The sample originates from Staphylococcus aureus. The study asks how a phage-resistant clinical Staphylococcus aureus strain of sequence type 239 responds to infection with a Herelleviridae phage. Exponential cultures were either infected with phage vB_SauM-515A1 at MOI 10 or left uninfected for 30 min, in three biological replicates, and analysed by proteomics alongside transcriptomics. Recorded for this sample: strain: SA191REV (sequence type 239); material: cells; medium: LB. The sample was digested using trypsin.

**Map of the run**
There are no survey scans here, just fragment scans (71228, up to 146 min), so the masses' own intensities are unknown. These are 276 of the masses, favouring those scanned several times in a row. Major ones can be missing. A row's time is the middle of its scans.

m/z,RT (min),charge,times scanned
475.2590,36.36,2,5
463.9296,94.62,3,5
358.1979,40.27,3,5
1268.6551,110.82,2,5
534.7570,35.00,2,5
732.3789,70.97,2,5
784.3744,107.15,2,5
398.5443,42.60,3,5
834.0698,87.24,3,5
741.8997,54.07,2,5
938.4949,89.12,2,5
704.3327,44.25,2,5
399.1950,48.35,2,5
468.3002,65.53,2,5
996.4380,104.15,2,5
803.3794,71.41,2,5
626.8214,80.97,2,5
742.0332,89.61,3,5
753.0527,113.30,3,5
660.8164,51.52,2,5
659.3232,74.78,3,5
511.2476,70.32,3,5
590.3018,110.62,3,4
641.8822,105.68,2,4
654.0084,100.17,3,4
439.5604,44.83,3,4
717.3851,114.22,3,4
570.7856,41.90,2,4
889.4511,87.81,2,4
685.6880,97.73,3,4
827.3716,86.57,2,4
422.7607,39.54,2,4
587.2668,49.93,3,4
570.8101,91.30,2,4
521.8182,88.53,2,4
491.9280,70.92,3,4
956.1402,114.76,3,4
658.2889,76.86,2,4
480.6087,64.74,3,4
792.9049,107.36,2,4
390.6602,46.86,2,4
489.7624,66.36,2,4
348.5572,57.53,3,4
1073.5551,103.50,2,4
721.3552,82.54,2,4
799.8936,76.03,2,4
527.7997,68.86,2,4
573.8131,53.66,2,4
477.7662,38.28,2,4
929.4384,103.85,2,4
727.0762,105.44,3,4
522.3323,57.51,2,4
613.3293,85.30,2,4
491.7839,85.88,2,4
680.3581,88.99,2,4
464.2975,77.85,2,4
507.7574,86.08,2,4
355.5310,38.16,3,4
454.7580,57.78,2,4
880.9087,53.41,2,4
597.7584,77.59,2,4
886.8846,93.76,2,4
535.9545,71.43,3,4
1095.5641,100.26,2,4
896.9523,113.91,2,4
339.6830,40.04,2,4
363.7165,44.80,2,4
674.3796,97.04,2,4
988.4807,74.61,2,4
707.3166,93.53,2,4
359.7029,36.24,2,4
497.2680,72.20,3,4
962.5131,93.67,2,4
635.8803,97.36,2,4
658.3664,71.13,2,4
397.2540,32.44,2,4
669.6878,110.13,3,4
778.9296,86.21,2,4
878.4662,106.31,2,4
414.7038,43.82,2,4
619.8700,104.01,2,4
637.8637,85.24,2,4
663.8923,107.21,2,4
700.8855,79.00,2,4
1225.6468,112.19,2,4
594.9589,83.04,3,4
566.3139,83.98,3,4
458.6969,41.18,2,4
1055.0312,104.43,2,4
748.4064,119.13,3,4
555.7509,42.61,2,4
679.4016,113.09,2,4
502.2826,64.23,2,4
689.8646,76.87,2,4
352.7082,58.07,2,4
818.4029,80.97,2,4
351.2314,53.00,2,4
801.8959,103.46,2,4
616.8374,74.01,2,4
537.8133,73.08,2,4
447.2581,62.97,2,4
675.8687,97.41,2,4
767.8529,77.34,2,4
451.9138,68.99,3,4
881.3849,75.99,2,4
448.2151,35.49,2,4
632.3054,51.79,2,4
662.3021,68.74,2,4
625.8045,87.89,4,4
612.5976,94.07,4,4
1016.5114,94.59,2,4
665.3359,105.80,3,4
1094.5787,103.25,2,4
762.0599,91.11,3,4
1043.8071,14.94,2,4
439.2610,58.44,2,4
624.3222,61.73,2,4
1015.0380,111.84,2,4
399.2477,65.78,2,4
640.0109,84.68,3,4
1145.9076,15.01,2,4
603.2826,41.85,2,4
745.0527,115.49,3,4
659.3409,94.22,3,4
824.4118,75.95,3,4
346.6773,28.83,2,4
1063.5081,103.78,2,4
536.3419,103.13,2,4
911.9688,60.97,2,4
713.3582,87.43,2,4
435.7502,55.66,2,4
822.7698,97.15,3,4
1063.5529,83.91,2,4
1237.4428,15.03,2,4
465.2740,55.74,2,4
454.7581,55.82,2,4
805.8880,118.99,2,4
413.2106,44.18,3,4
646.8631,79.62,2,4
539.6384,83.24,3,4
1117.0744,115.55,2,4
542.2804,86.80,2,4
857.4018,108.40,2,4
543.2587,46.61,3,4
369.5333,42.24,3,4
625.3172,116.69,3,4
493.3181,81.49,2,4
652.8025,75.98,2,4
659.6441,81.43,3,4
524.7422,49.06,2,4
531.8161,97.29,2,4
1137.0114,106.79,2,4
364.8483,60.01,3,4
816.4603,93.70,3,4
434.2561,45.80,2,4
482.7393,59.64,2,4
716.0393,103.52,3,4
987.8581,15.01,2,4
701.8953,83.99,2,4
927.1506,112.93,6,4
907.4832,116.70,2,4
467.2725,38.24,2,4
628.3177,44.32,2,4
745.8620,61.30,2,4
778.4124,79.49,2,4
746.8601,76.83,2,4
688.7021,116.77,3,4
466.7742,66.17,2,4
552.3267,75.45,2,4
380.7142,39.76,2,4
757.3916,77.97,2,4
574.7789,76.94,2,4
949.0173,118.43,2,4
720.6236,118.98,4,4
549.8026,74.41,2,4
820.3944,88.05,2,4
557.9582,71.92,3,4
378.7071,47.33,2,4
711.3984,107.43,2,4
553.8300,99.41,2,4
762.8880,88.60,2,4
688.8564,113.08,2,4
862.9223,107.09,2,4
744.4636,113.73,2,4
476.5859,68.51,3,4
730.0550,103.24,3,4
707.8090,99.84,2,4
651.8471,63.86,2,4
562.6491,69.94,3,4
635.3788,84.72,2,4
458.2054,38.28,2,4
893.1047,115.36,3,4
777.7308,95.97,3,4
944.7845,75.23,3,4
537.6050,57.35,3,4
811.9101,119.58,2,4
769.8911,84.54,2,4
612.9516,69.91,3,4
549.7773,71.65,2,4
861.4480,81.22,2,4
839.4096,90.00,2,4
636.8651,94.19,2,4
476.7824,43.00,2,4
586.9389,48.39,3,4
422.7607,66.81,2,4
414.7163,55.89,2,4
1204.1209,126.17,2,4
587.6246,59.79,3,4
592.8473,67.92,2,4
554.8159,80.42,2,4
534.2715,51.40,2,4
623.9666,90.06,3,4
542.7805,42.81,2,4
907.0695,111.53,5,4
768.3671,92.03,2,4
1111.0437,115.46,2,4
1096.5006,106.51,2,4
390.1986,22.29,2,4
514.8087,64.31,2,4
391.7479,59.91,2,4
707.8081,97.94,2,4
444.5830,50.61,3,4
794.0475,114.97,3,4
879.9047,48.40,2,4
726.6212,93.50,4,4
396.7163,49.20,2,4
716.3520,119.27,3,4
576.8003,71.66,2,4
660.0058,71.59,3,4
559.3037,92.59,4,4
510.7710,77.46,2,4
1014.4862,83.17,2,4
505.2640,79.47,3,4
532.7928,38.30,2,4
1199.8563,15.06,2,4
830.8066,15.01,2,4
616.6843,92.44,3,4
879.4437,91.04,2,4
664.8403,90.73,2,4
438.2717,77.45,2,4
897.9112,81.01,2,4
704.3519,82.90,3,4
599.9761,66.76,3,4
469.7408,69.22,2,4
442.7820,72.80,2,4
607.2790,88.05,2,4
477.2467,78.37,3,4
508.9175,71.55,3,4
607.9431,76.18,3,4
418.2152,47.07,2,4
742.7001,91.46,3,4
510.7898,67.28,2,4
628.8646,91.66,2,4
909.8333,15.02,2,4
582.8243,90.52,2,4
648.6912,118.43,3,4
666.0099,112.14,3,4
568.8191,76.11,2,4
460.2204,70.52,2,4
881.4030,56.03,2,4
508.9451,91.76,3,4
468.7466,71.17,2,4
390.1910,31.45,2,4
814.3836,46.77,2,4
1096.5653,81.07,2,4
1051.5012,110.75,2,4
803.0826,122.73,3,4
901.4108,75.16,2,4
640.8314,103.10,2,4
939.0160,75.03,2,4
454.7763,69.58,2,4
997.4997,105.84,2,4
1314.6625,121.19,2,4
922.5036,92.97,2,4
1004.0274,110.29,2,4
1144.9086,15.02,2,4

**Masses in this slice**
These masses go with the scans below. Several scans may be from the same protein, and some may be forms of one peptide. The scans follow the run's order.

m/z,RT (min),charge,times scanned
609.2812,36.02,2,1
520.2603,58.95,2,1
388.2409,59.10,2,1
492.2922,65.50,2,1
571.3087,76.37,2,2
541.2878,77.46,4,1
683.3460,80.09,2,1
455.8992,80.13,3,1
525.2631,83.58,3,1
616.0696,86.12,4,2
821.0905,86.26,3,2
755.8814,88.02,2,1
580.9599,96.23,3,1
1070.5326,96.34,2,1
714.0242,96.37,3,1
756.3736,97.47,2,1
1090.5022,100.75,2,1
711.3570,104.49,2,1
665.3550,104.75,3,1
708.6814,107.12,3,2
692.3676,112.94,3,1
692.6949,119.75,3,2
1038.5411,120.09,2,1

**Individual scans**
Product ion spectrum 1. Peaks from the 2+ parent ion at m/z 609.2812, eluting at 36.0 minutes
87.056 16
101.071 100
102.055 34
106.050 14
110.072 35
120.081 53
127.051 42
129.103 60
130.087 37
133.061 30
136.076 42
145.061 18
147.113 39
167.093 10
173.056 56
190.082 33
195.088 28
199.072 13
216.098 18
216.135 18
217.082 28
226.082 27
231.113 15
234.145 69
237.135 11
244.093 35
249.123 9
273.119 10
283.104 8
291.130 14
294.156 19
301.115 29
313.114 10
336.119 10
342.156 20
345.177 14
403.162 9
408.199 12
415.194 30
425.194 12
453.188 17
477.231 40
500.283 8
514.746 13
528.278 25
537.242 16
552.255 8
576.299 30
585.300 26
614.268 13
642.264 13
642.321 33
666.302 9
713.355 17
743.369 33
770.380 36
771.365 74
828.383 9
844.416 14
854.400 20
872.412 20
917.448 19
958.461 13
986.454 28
First choice: GDQFGHVNESK, probability 0.99
Labelled peaks: immonium N 87.06 | immonium Q 101.07 | immonium E 102.06 | immonium H 110.07 | immonium F 120.08 | y1-H2O 129.10 | y1-NH3 130.09 | a2 145.06 | y1 147.11 | b2 173.06 | y2-H2O 216.14 | y2 234.15 | a3 273.12 | b3-H2O 283.10 | int GHV 294.16 | b3 301.12 | int FGH 342.16 | y3-H2O 345.18 | int GHVN 408.20 | y4 477.23 | y9-NH3^2+ 514.75 | y5 576.30 | a6 614.27 | b6 642.26 | y6 713.36 | y7 770.38 | y8 917.45

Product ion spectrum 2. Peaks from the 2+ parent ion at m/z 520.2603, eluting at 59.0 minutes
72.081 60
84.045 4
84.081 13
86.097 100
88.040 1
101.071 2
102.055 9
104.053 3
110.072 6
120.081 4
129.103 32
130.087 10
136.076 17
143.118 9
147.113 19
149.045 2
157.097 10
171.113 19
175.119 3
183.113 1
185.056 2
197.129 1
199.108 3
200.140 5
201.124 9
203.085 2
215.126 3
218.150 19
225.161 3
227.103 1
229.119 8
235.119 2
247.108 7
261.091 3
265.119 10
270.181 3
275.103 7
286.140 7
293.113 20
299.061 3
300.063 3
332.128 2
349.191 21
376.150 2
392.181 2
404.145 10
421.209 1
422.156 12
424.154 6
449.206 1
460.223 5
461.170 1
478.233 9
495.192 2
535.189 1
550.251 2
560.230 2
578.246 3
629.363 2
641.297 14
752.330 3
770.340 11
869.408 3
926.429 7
First choice: LGVEYEMAK, probability 0.99
Labelled peaks: immonium V 72.08 | immonium E-H2O 84.05 | immonium K-NH3 84.08 | immonium L/I 86.10 | immonium E 102.06 | immonium M 104.05 | y1-H2O 129.10 | y1-NH3 130.09 | immonium Y 136.08 | a2 143.12 | y1 147.11 | int GV 157.10 | b2 171.11 | y2-H2O 200.14 | y2-NH3 201.12 | int MA 203.09 | y2 218.15 | int VE 229.12 | int EM 261.09 | int EY-CO 265.12 | b3 270.18 | int EY-H2O 275.10 | int GVE 286.14 | int EY 293.11 | int EMA 332.13 | y3 349.19 | int VEY 392.18 | int EYE-H2O 404.15 | int EYE 422.16 | int YEM 424.15 | int GVEY 449.21 | y4-H2O 460.22 | y4 478.23 | int YEMA 495.19 | y5 641.30 | y6-H2O 752.33 | y6 770.34 | y7 869.41 | y8 926.43

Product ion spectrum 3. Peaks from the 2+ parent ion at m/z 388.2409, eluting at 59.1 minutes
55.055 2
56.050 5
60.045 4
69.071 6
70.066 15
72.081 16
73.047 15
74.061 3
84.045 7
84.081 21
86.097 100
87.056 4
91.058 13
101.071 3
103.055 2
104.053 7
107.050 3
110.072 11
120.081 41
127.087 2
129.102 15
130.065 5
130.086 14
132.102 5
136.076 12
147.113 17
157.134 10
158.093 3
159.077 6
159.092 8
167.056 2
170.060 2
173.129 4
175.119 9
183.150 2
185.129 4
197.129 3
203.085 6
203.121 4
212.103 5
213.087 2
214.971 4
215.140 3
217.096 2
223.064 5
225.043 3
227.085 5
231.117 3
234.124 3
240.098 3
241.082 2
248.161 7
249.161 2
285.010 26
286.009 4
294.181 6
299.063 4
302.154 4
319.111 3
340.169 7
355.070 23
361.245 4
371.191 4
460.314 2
First choice: IAMVLTK, probability 0.65
Labelled peaks: immonium V 72.08 | immonium T 74.06 | immonium K-NH3 84.08 | immonium L/I 86.10 | immonium M 104.05 | y1-H2O 129.10 | y1-NH3 130.09 | y1 147.11 | a2 157.13 | b2 185.13 | y2 248.16 | int AMV 302.15 | y3 361.25 | y4 460.31

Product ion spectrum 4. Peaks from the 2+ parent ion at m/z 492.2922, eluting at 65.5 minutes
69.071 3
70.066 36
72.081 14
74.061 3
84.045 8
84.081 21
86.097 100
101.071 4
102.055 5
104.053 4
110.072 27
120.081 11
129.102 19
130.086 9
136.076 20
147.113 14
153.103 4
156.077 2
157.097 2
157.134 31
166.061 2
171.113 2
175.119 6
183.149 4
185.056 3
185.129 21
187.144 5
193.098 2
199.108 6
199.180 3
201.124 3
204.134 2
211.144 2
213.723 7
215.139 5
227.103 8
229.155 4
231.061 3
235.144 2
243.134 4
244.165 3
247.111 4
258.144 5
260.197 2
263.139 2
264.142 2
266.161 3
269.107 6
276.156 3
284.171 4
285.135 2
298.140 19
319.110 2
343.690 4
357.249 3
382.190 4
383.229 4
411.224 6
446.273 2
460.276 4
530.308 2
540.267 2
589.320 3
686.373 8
First choice: AIIPEAIEK, probability 0.99
Labelled peaks: immonium P 70.07 | immonium E-H2O 84.05 | immonium K-NH3 84.08 | immonium L/I 86.10 | immonium E 102.06 | y1-H2O 129.10 | y1-NH3 130.09 | y1 147.11 | a2 157.13 | int IP-CO 183.15 | b2 185.13 | int PE-CO 199.11 | int IP 211.14 | int IE-CO 215.14 | int PE 227.10 | int IE 243.13 | y2-H2O 258.14 | y2 276.16 | int PEA 298.14 | y6^2+ 343.69 | int IPEA 411.22 | y4 460.28 | int PEAIE 540.27 | y5 589.32 | y6 686.37

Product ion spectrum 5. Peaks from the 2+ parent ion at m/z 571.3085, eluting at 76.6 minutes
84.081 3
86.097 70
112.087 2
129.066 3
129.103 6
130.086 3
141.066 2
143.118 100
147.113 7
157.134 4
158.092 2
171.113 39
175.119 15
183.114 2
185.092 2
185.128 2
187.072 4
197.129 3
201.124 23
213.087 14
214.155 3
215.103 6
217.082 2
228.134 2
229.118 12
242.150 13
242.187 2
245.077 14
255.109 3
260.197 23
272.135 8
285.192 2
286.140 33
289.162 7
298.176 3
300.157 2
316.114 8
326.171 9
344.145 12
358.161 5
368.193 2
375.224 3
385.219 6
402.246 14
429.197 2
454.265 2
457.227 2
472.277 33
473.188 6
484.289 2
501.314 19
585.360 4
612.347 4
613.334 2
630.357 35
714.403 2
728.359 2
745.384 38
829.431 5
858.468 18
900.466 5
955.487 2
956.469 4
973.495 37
First choice: AGLADEIPDIK, probability 0.99
Labelled peaks: immonium K-NH3 84.08 | immonium L/I 86.10 | b2 129.07 | y1-H2O 129.10 | y1-NH3 130.09 | y1 147.11 | a3 214.16 | b3 242.15 | y2-H2O 242.19 | y2 260.20 | int LAD 300.16 | int ADE 316.11 | int IPD 326.17 | int DEI 358.16 | y3 375.22 | int LADE 429.20 | y4-H2O 454.27 | y4 472.28 | y5 585.36 | y6 714.40 | y7 829.43 | y8 900.47

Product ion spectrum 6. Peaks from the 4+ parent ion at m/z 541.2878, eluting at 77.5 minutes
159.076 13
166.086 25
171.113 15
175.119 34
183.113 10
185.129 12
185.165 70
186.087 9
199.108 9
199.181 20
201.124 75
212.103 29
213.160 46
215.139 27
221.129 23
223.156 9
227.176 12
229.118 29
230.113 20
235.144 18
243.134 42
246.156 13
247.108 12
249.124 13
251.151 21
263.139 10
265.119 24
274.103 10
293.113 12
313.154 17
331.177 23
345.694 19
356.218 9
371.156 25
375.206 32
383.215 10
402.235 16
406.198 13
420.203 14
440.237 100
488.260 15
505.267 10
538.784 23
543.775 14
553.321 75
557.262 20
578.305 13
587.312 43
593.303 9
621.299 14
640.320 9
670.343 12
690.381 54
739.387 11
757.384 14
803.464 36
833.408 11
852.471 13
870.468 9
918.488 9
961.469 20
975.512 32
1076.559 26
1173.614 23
First choice: VLLEYVSANPTGDLHIGHAR, probability 0.99
Labelled peaks: int SA 159.08 | int IG 171.11 | y1 175.12 | a2 185.17 | int AN 186.09 | int PT 199.11 | int LL-CO 199.18 | int DL-CO 201.12 | int NP 212.10 | b2 213.16 | int LE-CO 215.14 | int LH-CO 223.16 | int LL 227.18 | int DL 229.12 | int YV-CO 235.14 | int LE 243.13 | y2 246.16 | int LH 251.15 | int YV 263.14 | int EY-CO 265.12 | int TGD 274.10 | int EY 293.11 | y6^2+ 345.69 | int LLE 356.22 | int PTGD 371.16 | y3 383.22 | y7^2+ 402.24 | int LEY 406.20 | y4 440.24 | y9^2+ 488.26 | int LEYV 505.27 | y10^2+ 538.78 | y5 553.32 | y11-H2O^2+ 578.31 | y11^2+ 587.31 | int PTGDLH 621.30 | y6 690.38 | y7 803.46 | y8 918.49 | y9 975.51 | y10 1076.56 | y11 1173.61

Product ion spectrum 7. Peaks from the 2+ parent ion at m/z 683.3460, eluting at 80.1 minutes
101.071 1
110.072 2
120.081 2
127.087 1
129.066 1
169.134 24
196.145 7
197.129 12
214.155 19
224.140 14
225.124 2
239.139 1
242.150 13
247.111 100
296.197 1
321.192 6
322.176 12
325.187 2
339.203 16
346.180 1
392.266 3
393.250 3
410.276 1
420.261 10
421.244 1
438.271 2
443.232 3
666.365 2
First choice: FLPDIAYHFDK, probability 0.45
Labelled peaks: immonium H 110.07 | immonium F 120.08

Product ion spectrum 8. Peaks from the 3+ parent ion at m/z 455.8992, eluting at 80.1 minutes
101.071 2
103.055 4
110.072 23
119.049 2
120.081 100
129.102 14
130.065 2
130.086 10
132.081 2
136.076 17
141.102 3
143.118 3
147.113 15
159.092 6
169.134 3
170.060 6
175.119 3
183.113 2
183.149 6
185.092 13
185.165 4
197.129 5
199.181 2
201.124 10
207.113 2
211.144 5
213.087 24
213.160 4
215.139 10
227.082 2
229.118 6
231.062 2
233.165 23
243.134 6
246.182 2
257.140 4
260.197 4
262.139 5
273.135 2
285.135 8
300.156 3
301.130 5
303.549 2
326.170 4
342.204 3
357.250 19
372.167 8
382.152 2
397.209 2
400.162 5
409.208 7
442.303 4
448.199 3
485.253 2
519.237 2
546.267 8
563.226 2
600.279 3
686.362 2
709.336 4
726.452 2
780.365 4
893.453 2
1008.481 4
First choice: FLPDIAYHFDK, probability 0.99
Labelled peaks: immonium H 110.07 | immonium F 120.08 | y1-H2O 129.10 | y1-NH3 130.09 | immonium Y 136.08 | y1 147.11 | int LP-CO 183.15 | int PD-CO 185.09 | int DI-CO 201.12 | int LP 211.14 | int PD 213.09 | int DI 229.12 | a2 233.17 | int HF-CO 257.14 | y2 262.14 | int YH-CO 273.14 | int HF 285.14 | int DIA 300.16 | int YH 301.13 | int LPD 326.17 | int AYH 372.17 | int PDIA 397.21 | int HFD 400.16 | y3 409.21 | int YHF 448.20 | int IAYH 485.25 | int AYHF 519.24 | y4 546.27 | int YHFD 563.23 | y5 709.34 | y6 780.37 | y7 893.45 | y8 1008.48

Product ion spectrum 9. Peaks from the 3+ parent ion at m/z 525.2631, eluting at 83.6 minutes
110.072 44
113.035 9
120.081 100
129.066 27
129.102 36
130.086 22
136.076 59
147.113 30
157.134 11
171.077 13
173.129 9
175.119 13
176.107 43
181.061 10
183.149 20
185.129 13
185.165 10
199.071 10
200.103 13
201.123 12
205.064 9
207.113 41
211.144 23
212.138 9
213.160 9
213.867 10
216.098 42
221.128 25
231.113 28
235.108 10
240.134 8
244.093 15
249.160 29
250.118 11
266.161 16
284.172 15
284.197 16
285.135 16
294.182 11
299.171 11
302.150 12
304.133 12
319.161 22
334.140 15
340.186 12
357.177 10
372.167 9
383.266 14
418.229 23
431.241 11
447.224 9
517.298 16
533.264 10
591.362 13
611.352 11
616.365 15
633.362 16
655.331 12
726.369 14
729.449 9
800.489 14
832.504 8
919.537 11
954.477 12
First choice: TNYIQDLASHFHK, probability 0.99
Labelled peaks: immonium H 110.07 | immonium F 120.08 | y1-H2O 129.10 | y1-NH3 130.09 | immonium Y 136.08 | y1 147.11 | b2-NH3 199.07 | b2 216.10 | y2-H2O 266.16 | y2 284.17 | y5-H2O^2+ 319.16 | int IQD 357.18 | int SHF 372.17 | y3 431.24 | y9-NH3^2+ 533.26 | y5 655.33 | y6 726.37 | y8 954.48

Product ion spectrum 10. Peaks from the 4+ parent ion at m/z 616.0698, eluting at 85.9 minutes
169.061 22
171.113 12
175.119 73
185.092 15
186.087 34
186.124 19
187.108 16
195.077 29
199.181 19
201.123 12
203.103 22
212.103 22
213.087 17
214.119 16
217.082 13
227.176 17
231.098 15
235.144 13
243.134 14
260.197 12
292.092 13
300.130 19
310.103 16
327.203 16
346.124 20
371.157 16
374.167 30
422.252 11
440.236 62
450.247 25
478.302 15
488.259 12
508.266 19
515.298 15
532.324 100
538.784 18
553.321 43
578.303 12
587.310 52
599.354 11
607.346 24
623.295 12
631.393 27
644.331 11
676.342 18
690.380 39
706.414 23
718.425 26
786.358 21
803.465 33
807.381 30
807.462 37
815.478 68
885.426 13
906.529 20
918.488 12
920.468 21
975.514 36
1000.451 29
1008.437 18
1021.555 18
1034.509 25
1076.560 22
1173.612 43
Compared with scan 6, this peptide measures about 299.13 Da heavier. The peaks in common include that scan's y7, y8, y9, y9^2+, y10, y10^2+, y11 and y11^2+.
First choice: GQNVLLEYVSANPTGDLHIGHAR, probability 0.99
Labelled peaks: b2-NH3 169.06 | y1 175.12 | b2 186.09 | b3 300.13 | int NVL 327.20 | int PTGD 371.16 | y4 440.24 | y9^2+ 488.26 | y10^2+ 538.78 | y5 553.32 | y11-H2O^2+ 578.30 | y11^2+ 587.31 | y12^2+ 644.33 | y6 690.38 | y7 803.47 | y8 918.49 | y9 975.51 | y10 1076.56 | y11 1173.61
Probably co-isolated: NPDVTVEAFLK, charge 2, m/z 616.83; its peaks: b2 212.10 | y2 260.20 | y4 478.30 | y5 607.35 | y6 706.41 | y7 807.46 | y8 906.53 | y9 1021.56

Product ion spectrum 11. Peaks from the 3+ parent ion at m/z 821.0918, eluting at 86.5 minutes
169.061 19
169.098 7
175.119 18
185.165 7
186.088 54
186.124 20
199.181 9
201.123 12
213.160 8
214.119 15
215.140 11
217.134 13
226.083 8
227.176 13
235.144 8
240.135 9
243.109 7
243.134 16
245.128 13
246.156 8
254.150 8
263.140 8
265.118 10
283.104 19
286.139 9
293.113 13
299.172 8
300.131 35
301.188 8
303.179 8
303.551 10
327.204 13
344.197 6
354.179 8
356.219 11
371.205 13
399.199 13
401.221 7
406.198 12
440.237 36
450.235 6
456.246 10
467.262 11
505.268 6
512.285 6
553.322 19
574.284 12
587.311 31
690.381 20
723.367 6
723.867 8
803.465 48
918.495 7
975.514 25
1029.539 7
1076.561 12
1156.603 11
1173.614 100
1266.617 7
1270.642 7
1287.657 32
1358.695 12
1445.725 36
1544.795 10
Same neutral mass as scan 10, at another charge. The peaks in common include that scan's y5, y6, y7, y8, y9, y10, y11 and y11^2+.
First choice: GQNVLLEYVSANPTGDLHIGHAR, probability 0.99
Labelled peaks: b2-NH3 169.06 | y1 175.12 | int VL-CO 185.17 | b2 186.09 | int NV-CO 186.12 | int LL-CO 199.18 | int VL 213.16 | int NV 214.12 | int LE-CO 215.14 | int LL 227.18 | int YV-CO 235.14 | int QN 243.11 | int LE 243.13 | y2 246.16 | int YV 263.14 | int EY-CO 265.12 | b3-NH3 283.10 | int GDL 286.14 | int EY 293.11 | b3 300.13 | int NVL 327.20 | int LLE 356.22 | a4 371.21 | b4 399.20 | int LEY 406.20 | y4 440.24 | int LEYV 505.27 | b5 512.29 | y5 553.32 | y11^2+ 587.31 | y6 690.38 | y14^2+ 723.37 | y14^2+ M+1 723.87 | y7 803.47 | y8 918.50 | y9 975.51 | y10 1076.56 | b11-H2O 1156.60 | y11 1173.61 | b12-H2O 1270.64 | y12 1287.66 | y13 1358.70 | y14 1445.73 | y15 1544.80

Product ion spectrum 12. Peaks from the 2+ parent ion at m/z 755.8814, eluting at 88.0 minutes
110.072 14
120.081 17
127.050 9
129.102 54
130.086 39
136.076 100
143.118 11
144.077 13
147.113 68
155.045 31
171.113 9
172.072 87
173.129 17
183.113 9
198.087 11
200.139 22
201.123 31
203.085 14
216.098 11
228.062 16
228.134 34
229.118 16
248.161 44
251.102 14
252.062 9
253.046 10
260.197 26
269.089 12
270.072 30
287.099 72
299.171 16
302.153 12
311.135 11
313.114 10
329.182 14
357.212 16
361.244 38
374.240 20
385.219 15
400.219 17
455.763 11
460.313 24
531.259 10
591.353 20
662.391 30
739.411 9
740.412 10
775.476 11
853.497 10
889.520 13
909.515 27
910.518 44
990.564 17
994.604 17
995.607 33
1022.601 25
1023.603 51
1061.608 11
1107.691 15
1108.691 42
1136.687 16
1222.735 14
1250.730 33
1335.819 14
First choice: NGDYATNIAMVLTK, probability 0.99
Labelled peaks: y1-H2O 129.10 | y1-NH3 130.09 | immonium Y 136.08 | a2 144.08 | y1 147.11 | b2-NH3 155.05 | b2 172.07 | int TN-H2O 198.09 | int NI-CO 200.14 | int AM 203.09 | int TN 216.10 | int NI 228.13 | y2 248.16 | b3-H2O 269.09 | b3-NH3 270.07 | b3 287.10 | int NIA 299.17 | int AMV 302.15 | int TNI 329.18 | y3 361.24 | int ATNI 400.22 | y4 460.31 | y5 591.35 | y6 662.39 | y7 775.48 | y8 889.52 | y9 990.56 | y10 1061.61
Probably co-isolated: IDRPSIGIGLINLK, charge 2, m/z 754.96; its peaks: b2 229.12 | y2 260.20 | y3 374.24 | b3 385.22 | b7 739.41 | b9 909.52 | b10 1022.60

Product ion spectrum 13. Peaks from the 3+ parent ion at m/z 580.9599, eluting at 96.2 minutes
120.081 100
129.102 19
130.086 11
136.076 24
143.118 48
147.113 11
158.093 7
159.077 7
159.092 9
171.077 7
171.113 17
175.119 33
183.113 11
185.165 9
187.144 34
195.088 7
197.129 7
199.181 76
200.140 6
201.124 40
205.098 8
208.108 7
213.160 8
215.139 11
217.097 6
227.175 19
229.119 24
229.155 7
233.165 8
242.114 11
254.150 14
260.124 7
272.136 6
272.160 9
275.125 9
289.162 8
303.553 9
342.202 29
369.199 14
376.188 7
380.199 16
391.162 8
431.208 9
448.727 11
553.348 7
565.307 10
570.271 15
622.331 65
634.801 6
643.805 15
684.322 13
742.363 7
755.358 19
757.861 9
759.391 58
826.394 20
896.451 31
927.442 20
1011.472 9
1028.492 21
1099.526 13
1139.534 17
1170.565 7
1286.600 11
First choice: LIDLFGADHHGYINR, probability 0.90
Labelled peaks: immonium F 120.08 | immonium Y 136.08 | y1-NH3 158.09 | y1 175.12 | int HG 195.09 | a2 199.18 | int ID-CO 201.12 | int FG 205.10 | b2 227.18 | int ID 229.12 | y2-NH3 272.14 | int HH 275.13 | y2 289.16 | b3 342.20 | int DLF 376.19 | y6^2+ 380.20 | int FGAD 391.16 | y7^2+ 448.73 | y4 565.31 | y10^2+ 570.27 | y5 622.33 | y11-H2O^2+ 634.80 | y11^2+ 643.81 | y6-NH3 742.36 | y13^2+ 757.86 | y6 759.39 | y7 896.45 | y8 1011.47 | y10 1139.53 | y11 1286.60

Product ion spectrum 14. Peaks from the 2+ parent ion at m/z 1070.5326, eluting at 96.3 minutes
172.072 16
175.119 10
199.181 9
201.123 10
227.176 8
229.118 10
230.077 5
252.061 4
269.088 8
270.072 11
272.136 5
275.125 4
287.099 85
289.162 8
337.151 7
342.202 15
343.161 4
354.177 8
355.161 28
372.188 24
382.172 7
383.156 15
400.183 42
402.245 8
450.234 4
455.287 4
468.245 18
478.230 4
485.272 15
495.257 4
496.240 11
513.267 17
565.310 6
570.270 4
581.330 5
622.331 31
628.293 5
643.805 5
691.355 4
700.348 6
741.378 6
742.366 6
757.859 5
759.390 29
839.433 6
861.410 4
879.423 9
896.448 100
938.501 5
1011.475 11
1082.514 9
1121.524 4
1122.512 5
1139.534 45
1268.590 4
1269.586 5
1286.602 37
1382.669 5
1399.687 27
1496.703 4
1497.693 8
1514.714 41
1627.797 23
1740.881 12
Compared with scan 13, this peptide measures about 399.19 Da heavier. The peaks in common include that scan's y6, y7, y8, y10, y10^2+, y11, y11^2+ and y13^2+. Shifted by that mass: scan 13's b3 to 741.38 (b7 here).
First choice: GNDILIDLFGADHHGYINR, probability 0.99
Labelled peaks: b2 172.07 | y1 175.12 | int IL-CO 199.18 | int DI-CO 201.12 | int IL 227.18 | int DI 229.12 | int ND 230.08 | b3-H2O 269.09 | b3-NH3 270.07 | y2-NH3 272.14 | int HH 275.13 | b3 287.10 | y2 289.16 | int DIL 342.20 | int NDI 343.16 | a4 372.19 | b4-H2O 382.17 | b4-NH3 383.16 | b4 400.18 | y3 402.25 | int DILI 455.29 | a5 485.27 | b5-H2O 495.26 | b5-NH3 496.24 | b5 513.27 | y4 565.31 | y10^2+ 570.27 | y5 622.33 | y11^2+ 643.81 | y12^2+ 700.35 | b7 741.38 | y6-NH3 742.37 | y13^2+ 757.86 | y6 759.39 | y7-NH3 879.42 | y7 896.45 | y8 1011.48 | y9 1082.51 | y10-H2O 1121.52 | y10-NH3 1122.51 | y10 1139.53 | y11-H2O 1268.59 | y11-NH3 1269.59 | y11 1286.60 | y12-NH3 1382.67 | y12 1399.69 | y13-H2O 1496.70 | y13-NH3 1497.69 | y13 1514.71 | y14 1627.80 | y15 1740.88

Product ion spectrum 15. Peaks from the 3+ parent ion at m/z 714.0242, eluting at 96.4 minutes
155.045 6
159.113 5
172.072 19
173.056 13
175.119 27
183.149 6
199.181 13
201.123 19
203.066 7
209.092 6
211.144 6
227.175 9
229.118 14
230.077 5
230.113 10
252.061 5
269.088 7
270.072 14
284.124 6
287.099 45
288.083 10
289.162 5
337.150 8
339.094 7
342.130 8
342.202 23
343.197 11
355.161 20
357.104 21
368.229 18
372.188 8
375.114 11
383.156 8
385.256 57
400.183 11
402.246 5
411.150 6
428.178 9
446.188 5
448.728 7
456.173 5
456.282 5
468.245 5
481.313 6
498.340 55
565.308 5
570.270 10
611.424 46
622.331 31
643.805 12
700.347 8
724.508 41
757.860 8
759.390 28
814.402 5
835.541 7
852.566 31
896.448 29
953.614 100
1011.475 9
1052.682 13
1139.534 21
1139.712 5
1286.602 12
The same neutral mass as scan 14, in a different charge state and at about the same time. Recurring here: scan 14's y7, y8, y10, y10^2+, y11, y11^2+, y12^2+ and y13^2+.
First choice: GNDILIDLFGADHHGYINR, probability 0.99
Labelled peaks: b2-NH3 155.05 | b2 172.07 | y1 175.12 | b3-H2O 269.09 | b3-NH3 270.07 | b3 287.10 | y2 289.16 | int DIL 342.20 | a4 372.19 | b4-NH3 383.16 | b4 400.18 | y3 402.25 | y7^2+ 448.73 | y4 565.31 | y10^2+ 570.27 | y5 622.33 | y11^2+ 643.81 | y12^2+ 700.35 | y13^2+ 757.86 | y6 759.39 | y14^2+ 814.40 | y7 896.45 | y8 1011.48 | y10 1139.53 | y11 1286.60
Probably co-isolated: GDDSVTQLILPIR, charge 2, m/z 713.90; its peaks: b2 173.06 | b3 288.08 | b4 375.11 | y3 385.26 | y4 498.34 | y5 611.42 | y6 724.51 | y7 852.57 | y8 953.61 | y9 1052.68 | y10 1139.71

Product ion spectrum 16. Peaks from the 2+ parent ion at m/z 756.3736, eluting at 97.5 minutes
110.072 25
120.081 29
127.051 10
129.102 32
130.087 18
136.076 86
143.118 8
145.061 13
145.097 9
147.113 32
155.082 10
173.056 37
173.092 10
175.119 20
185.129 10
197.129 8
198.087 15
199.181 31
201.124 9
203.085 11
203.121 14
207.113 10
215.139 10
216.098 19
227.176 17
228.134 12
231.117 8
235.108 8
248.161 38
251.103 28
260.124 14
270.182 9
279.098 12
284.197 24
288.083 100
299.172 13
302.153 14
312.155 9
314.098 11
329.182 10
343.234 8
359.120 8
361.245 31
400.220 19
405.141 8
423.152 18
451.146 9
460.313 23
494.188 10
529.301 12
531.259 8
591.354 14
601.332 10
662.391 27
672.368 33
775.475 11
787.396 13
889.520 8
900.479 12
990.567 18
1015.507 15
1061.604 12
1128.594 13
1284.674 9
Against scan 12, the neutral mass is about 0.98 Da heavier. Shared peaks include that scan's y3, y4, y5, y6, y7, y8, y9 and y10. Shifted by that mass: that scan's b2 to 173.06, b3 to 288.08.
First choice: N(deam)GDYATNIAMVLTK, probability 0.98
Labelled peaks: y1-H2O 129.10 | y1-NH3 130.09 | immonium Y 136.08 | a2 145.06 | int AT-CO 145.10 | y1 147.11 | int AT-H2O 155.08 | b2 173.06 | int AT 173.09 | int IA 185.13 | int LT-H2O 197.13 | int TN-H2O 198.09 | int AM 203.09 | int MV-CO 203.12 | int YA-CO 207.11 | int LT 215.14 | int TN 216.10 | int NI 228.13 | int MV 231.12 | int YA 235.11 | y2 248.16 | int DY-CO 251.10 | int DY 279.10 | b3 288.08 | int NIA 299.17 | int AMV 302.15 | int TNI 329.18 | y3-H2O 343.23 | y3 361.25 | int ATNI 400.22 | a4 423.15 | b4 451.15 | y4 460.31 | y5 591.35 | y6 662.39 | y7 775.48 | y8 889.52 | y9 990.57 | y10 1061.60

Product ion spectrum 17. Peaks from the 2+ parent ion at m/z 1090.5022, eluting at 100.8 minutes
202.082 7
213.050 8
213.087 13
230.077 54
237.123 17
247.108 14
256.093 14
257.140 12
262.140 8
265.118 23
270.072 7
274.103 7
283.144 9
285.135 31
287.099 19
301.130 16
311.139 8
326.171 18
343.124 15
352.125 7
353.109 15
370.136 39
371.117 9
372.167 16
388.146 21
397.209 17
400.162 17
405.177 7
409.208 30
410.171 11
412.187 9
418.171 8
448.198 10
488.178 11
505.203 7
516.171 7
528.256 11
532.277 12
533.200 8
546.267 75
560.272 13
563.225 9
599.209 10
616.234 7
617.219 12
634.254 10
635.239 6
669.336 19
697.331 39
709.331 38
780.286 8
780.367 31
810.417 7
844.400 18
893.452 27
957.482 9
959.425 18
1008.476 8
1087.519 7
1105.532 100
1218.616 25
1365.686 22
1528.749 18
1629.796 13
Against scan 8, the neutral mass is about 814.31 Da heavier. Shared peaks include scan 8's y2, y3, y4, y5, y6, y7 and y8.
First choice: NDGTYTYFLPDIAYHFDK, probability 0.99
Labelled peaks: a2 202.08 | b2-NH3 213.05 | int PD 213.09 | b2 230.08 | int TY-CO 237.12 | int TY-H2O 247.11 | int DGT-H2O 256.09 | int HF-CO 257.14 | y2 262.14 | int TY 265.12 | b3-NH3 270.07 | int DGT 274.10 | int YF-CO 283.14 | int HF 285.14 | b3 287.10 | int YH 301.13 | int YF 311.14 | int LPD 326.17 | b4-H2O 370.14 | b4-NH3 371.12 | int AYH 372.17 | b4 388.15 | int PDIA 397.21 | int HFD 400.16 | y3 409.21 | int TYF 412.19 | int YHF 448.20 | y4-H2O 528.26 | b5-H2O 533.20 | y4 546.27 | int PDIAY 560.27 | int YHFD 563.23 | int PDIAYH 697.33 | y5 709.33 | y6 780.37 | y7 893.45 | y8 1008.48 | y9-H2O 1087.52 | y9 1105.53 | y10 1218.62 | y11 1365.69 | y12 1528.75 | y13 1629.80

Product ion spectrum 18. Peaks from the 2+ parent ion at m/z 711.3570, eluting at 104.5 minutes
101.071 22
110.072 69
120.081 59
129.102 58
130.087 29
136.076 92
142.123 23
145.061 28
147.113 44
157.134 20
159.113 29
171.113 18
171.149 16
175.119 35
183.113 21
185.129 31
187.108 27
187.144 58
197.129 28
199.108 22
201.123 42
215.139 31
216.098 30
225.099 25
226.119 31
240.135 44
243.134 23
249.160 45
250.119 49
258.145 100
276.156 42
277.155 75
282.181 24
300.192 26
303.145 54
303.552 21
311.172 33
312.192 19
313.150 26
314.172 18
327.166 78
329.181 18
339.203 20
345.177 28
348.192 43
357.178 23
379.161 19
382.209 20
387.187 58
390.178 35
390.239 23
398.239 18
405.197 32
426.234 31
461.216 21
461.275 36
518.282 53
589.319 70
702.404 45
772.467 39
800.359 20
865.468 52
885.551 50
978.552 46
First choice: ITNYIQDLASHF, probability 0.80
Labelled peaks: immonium Q 101.07 | immonium H 110.07 | immonium F 120.08 | immonium Y 136.08 | a2 187.14 | b2-H2O 197.13 | b2 215.14 | y2 303.15 | b3-H2O 311.17 | b3 329.18 | int IQD 357.18 | int TNY 379.16 | int DLAS 387.19 | y3 390.18 | y4 461.22 | y7-NH3 800.36

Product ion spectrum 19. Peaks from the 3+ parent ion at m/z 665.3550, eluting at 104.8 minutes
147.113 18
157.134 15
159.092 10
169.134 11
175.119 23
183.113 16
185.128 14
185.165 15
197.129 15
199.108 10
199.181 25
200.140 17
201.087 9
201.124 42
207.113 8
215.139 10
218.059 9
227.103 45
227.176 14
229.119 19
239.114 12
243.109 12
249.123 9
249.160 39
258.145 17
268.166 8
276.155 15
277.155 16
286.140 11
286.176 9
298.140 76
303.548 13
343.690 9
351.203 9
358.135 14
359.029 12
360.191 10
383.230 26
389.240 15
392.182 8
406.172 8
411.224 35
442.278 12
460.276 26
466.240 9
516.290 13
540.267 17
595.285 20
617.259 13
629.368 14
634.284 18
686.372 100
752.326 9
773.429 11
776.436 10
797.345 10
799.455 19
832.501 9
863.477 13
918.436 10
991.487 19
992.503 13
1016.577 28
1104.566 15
Compared with scan 4, this peptide measures about 1010.47 Da heavier. Shared peaks include that scan's y1, y2, y4, y6 and y6^2+.
First choice: YLDNQYLTAIIPEAIEK, probability 0.99
Labelled peaks: y1 147.11 | a2 249.16 | y2-H2O 258.15 | int LTA-H2O 268.17 | y2 276.16 | b2 277.16 | int LTA 286.18 | int PEA 298.14 | y6^2+ 343.69 | int DNQ 358.14 | y3 389.24 | b3 392.18 | int NQY 406.17 | int IPEA 411.22 | y4 460.28 | int PEAIE 540.27 | b5-NH3 617.26 | b5 634.28 | y6 686.37 | b6 797.35 | y7 799.46

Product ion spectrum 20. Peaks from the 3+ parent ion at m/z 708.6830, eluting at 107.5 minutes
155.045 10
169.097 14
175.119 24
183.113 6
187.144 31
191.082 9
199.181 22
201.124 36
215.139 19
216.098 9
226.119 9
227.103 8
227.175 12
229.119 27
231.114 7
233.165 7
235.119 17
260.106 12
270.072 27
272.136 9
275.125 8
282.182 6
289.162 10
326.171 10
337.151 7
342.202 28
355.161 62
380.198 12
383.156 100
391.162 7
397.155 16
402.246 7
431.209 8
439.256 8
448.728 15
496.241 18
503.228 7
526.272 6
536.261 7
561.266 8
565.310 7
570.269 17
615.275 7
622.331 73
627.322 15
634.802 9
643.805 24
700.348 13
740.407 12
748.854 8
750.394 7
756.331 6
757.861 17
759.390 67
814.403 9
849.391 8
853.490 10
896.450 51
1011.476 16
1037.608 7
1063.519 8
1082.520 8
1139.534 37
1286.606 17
First choice: GNDILIDLMGADHHGYINR, probability 0.99
Labelled peaks: b2-NH3 155.05 | y1 175.12 | int IL-CO 199.18 | int DI-CO 201.12 | int IL 227.18 | int DI 229.12 | int MGA 260.11 | b3-NH3 270.07 | y2-NH3 272.14 | int HH 275.13 | y2 289.16 | int DIL 342.20 | y6^2+ 380.20 | b4-NH3 383.16 | y3 402.25 | y7^2+ 448.73 | b5-NH3 496.24 | y10-H2O^2+ 561.27 | y4 565.31 | y10^2+ 570.27 | y5 622.33 | y6 759.39 | y7 896.45 | y8 1011.48 | y9 1082.52 | y10 1139.53

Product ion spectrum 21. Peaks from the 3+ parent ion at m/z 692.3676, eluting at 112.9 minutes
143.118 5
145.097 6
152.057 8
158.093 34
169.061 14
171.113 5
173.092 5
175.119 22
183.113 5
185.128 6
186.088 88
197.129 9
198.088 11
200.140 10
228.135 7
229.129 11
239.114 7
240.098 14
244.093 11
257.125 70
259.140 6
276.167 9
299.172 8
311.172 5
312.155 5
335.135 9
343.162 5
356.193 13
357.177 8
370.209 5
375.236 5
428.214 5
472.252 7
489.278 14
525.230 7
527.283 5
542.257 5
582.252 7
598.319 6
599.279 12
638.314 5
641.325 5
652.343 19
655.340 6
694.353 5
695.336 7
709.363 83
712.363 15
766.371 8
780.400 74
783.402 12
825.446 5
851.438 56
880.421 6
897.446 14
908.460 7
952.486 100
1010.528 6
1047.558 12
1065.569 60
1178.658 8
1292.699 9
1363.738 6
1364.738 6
First choice: NAAVGDALANILTAAGYNVTR, probability 0.99
Labelled peaks: int AV-CO 143.12 | int TA-CO 145.10 | a2 158.09 | b2-NH3 169.06 | int AV 171.11 | int TA 173.09 | y1 175.12 | int AL 185.13 | b2 186.09 | int NI-CO 200.14 | int NI 228.14 | a3 229.13 | b3-H2O 239.11 | b3-NH3 240.10 | int GDA 244.09 | b3 257.13 | y2-NH3 259.14 | y2 276.17 | int LAN 299.17 | int GYN 335.14 | int AVGD 343.16 | b4 356.19 | int GDAL 357.18 | int ALAN 370.21 | y3 375.24 | y4-NH3 472.25 | y4 489.28 | b7-NH3 582.25 | b7 599.28 | y5 652.34 | b8-H2O 694.35 | b8-NH3 695.34 | y6 709.36 | b8 712.36 | b9-NH3 766.37 | y7 780.40 | b9 783.40 | y8 851.44 | b10-NH3 880.42 | b10 897.45 | y9 952.49 | b11 1010.53 | y10-H2O 1047.56 | y10 1065.57 | y11 1178.66 | y12 1292.70 | y13 1363.74 | y13 M+1 1364.74

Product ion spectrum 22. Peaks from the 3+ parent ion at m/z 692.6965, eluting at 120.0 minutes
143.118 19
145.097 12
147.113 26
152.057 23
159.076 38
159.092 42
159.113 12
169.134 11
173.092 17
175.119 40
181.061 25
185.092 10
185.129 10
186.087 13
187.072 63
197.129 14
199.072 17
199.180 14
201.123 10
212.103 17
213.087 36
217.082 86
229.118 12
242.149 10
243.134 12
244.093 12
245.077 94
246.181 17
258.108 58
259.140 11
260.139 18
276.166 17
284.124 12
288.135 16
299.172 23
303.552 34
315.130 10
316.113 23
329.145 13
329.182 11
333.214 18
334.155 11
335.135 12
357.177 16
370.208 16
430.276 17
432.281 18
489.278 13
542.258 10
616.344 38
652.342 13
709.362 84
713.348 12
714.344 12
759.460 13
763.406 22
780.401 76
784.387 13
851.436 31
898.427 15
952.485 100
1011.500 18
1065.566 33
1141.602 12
Compared with scan 21, the neutral mass is about 0.99 Da heavier. Shared peaks include that scan's y2, y4, y5, y6, y7, y8, y9 and y10. Moved by the same mass: scan 21's b2 to 187.07, b3 to 258.11, b4 to 357.18, b8 to 713.35, b9 to 784.39.
First choice: N(deam)AAVGDALANILTAAGYNVTR, probability 0.95
Labelled peaks: int TA-CO 145.10 | a2 159.08 | int TA 173.09 | y1 175.12 | int AL 185.13 | int AN 186.09 | b2 187.07 | int VT 201.12 | int AAV 242.15 | int GDA 244.09 | b3 258.11 | y2-NH3 259.14 | y2 276.17 | int LAN 299.17 | a4 329.18 | int GYN 335.14 | b4 357.18 | int ALAN 370.21 | y4 489.28 | y5 652.34 | y6 709.36 | b8 713.35 | y7 780.40 | b9 784.39 | y8 851.44 | b10 898.43 | y9 952.49 | y10 1065.57

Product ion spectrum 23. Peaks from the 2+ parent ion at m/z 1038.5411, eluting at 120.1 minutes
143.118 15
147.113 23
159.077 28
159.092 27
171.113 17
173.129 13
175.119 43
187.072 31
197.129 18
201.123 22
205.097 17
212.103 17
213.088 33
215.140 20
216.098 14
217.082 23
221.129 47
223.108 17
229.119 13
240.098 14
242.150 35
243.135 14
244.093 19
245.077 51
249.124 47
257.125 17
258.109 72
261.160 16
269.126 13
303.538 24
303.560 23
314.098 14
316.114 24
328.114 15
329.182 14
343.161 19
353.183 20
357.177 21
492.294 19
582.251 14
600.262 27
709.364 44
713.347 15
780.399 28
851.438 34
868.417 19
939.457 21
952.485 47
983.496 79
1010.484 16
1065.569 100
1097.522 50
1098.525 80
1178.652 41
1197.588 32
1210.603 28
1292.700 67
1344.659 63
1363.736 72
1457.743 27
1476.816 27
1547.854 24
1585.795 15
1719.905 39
The same neutral mass as scan 22, in a different charge state and at about the same time. Recurring here: scan 22's b4, b8, y1, y6, y7, y8, y9 and y10.
First choice: N(deam)AAVGDALANILTAAGYNVTR, probability 0.95
Labelled peaks: int AV-CO 143.12 | a2 159.08 | int AV 171.11 | int VT-CO 173.13 | y1 175.12 | b2 187.07 | int LT-H2O 197.13 | int VT 201.12 | int LT 215.14 | b3-H2O 240.10 | int AAV 242.15 | int GDA 244.09 | b3 258.11 | a4 329.18 | int AVGD 343.16 | b4 357.18 | b7-H2O 582.25 | b7 600.26 | y6 709.36 | b8 713.35 | y7 780.40 | y8 851.44 | y9 952.49 | y10 1065.57 | y11 1178.65 | y12 1292.70 | y13 1363.74 | y14 1476.82 | y15 1547.85 | y17 1719.91

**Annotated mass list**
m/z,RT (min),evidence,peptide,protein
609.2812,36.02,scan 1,GDQFGHVNESK,argS
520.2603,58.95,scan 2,LGVEYEMAK,argS
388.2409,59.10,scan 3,IAMVLTK (uncertain),"argS, if the peptide is right"
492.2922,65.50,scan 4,AIIPEAIEK,argS
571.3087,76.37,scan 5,AGLADEIPDIK,argS
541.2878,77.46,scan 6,VLLEYVSANPTGDLHIGHAR,argS
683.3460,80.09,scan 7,FLPDIAYHFDK (only a guess),"argS, if the peptide is right"
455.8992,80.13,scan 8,FLPDIAYHFDK,argS
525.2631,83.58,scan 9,TNYIQDLASHFHK,a variant or close relative of argS
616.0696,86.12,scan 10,GQNVLLEYVSANPTGDLHIGHAR,argS
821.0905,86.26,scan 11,GQNVLLEYVSANPTGDLHIGHAR,argS
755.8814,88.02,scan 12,NGDYATNIAMVLTK,argS
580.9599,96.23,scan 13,LIDLFGADHHGYINR,argS
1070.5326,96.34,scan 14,GNDILIDLFGADHHGYINR,argS
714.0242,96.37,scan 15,GNDILIDLFGADHHGYINR,argS
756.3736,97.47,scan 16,N(deam)GDYATNIAMVLTK,argS
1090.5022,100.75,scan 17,NDGTYTYFLPDIAYHFDK,argS
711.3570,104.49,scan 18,ITNYIQDLASHF (uncertain),"a variant or close relative of argS, if the peptide is right"
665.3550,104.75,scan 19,YLDNQYLTAIIPEAIEK,argS
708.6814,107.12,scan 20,GNDILIDLMGADHHGYINR,a variant or close relative of argS
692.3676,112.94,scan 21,NAAVGDALANILTAAGYNVTR,argS
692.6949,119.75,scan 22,N(deam)AAVGDALANILTAAGYNVTR,argS
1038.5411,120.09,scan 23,N(deam)AAVGDALANILTAAGYNVTR,argS

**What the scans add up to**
- Scans 1, 2, 4, 5, 6, 8, 9, 10, 11, 12, 13, 14, 15, 16, 17, 19, 20, 21, 22 and 23: 15 peptides of Arginine--tRNA ligase (argS, Q932F6) or of its close relatives. Scans 3, 7 and 18 may belong here too.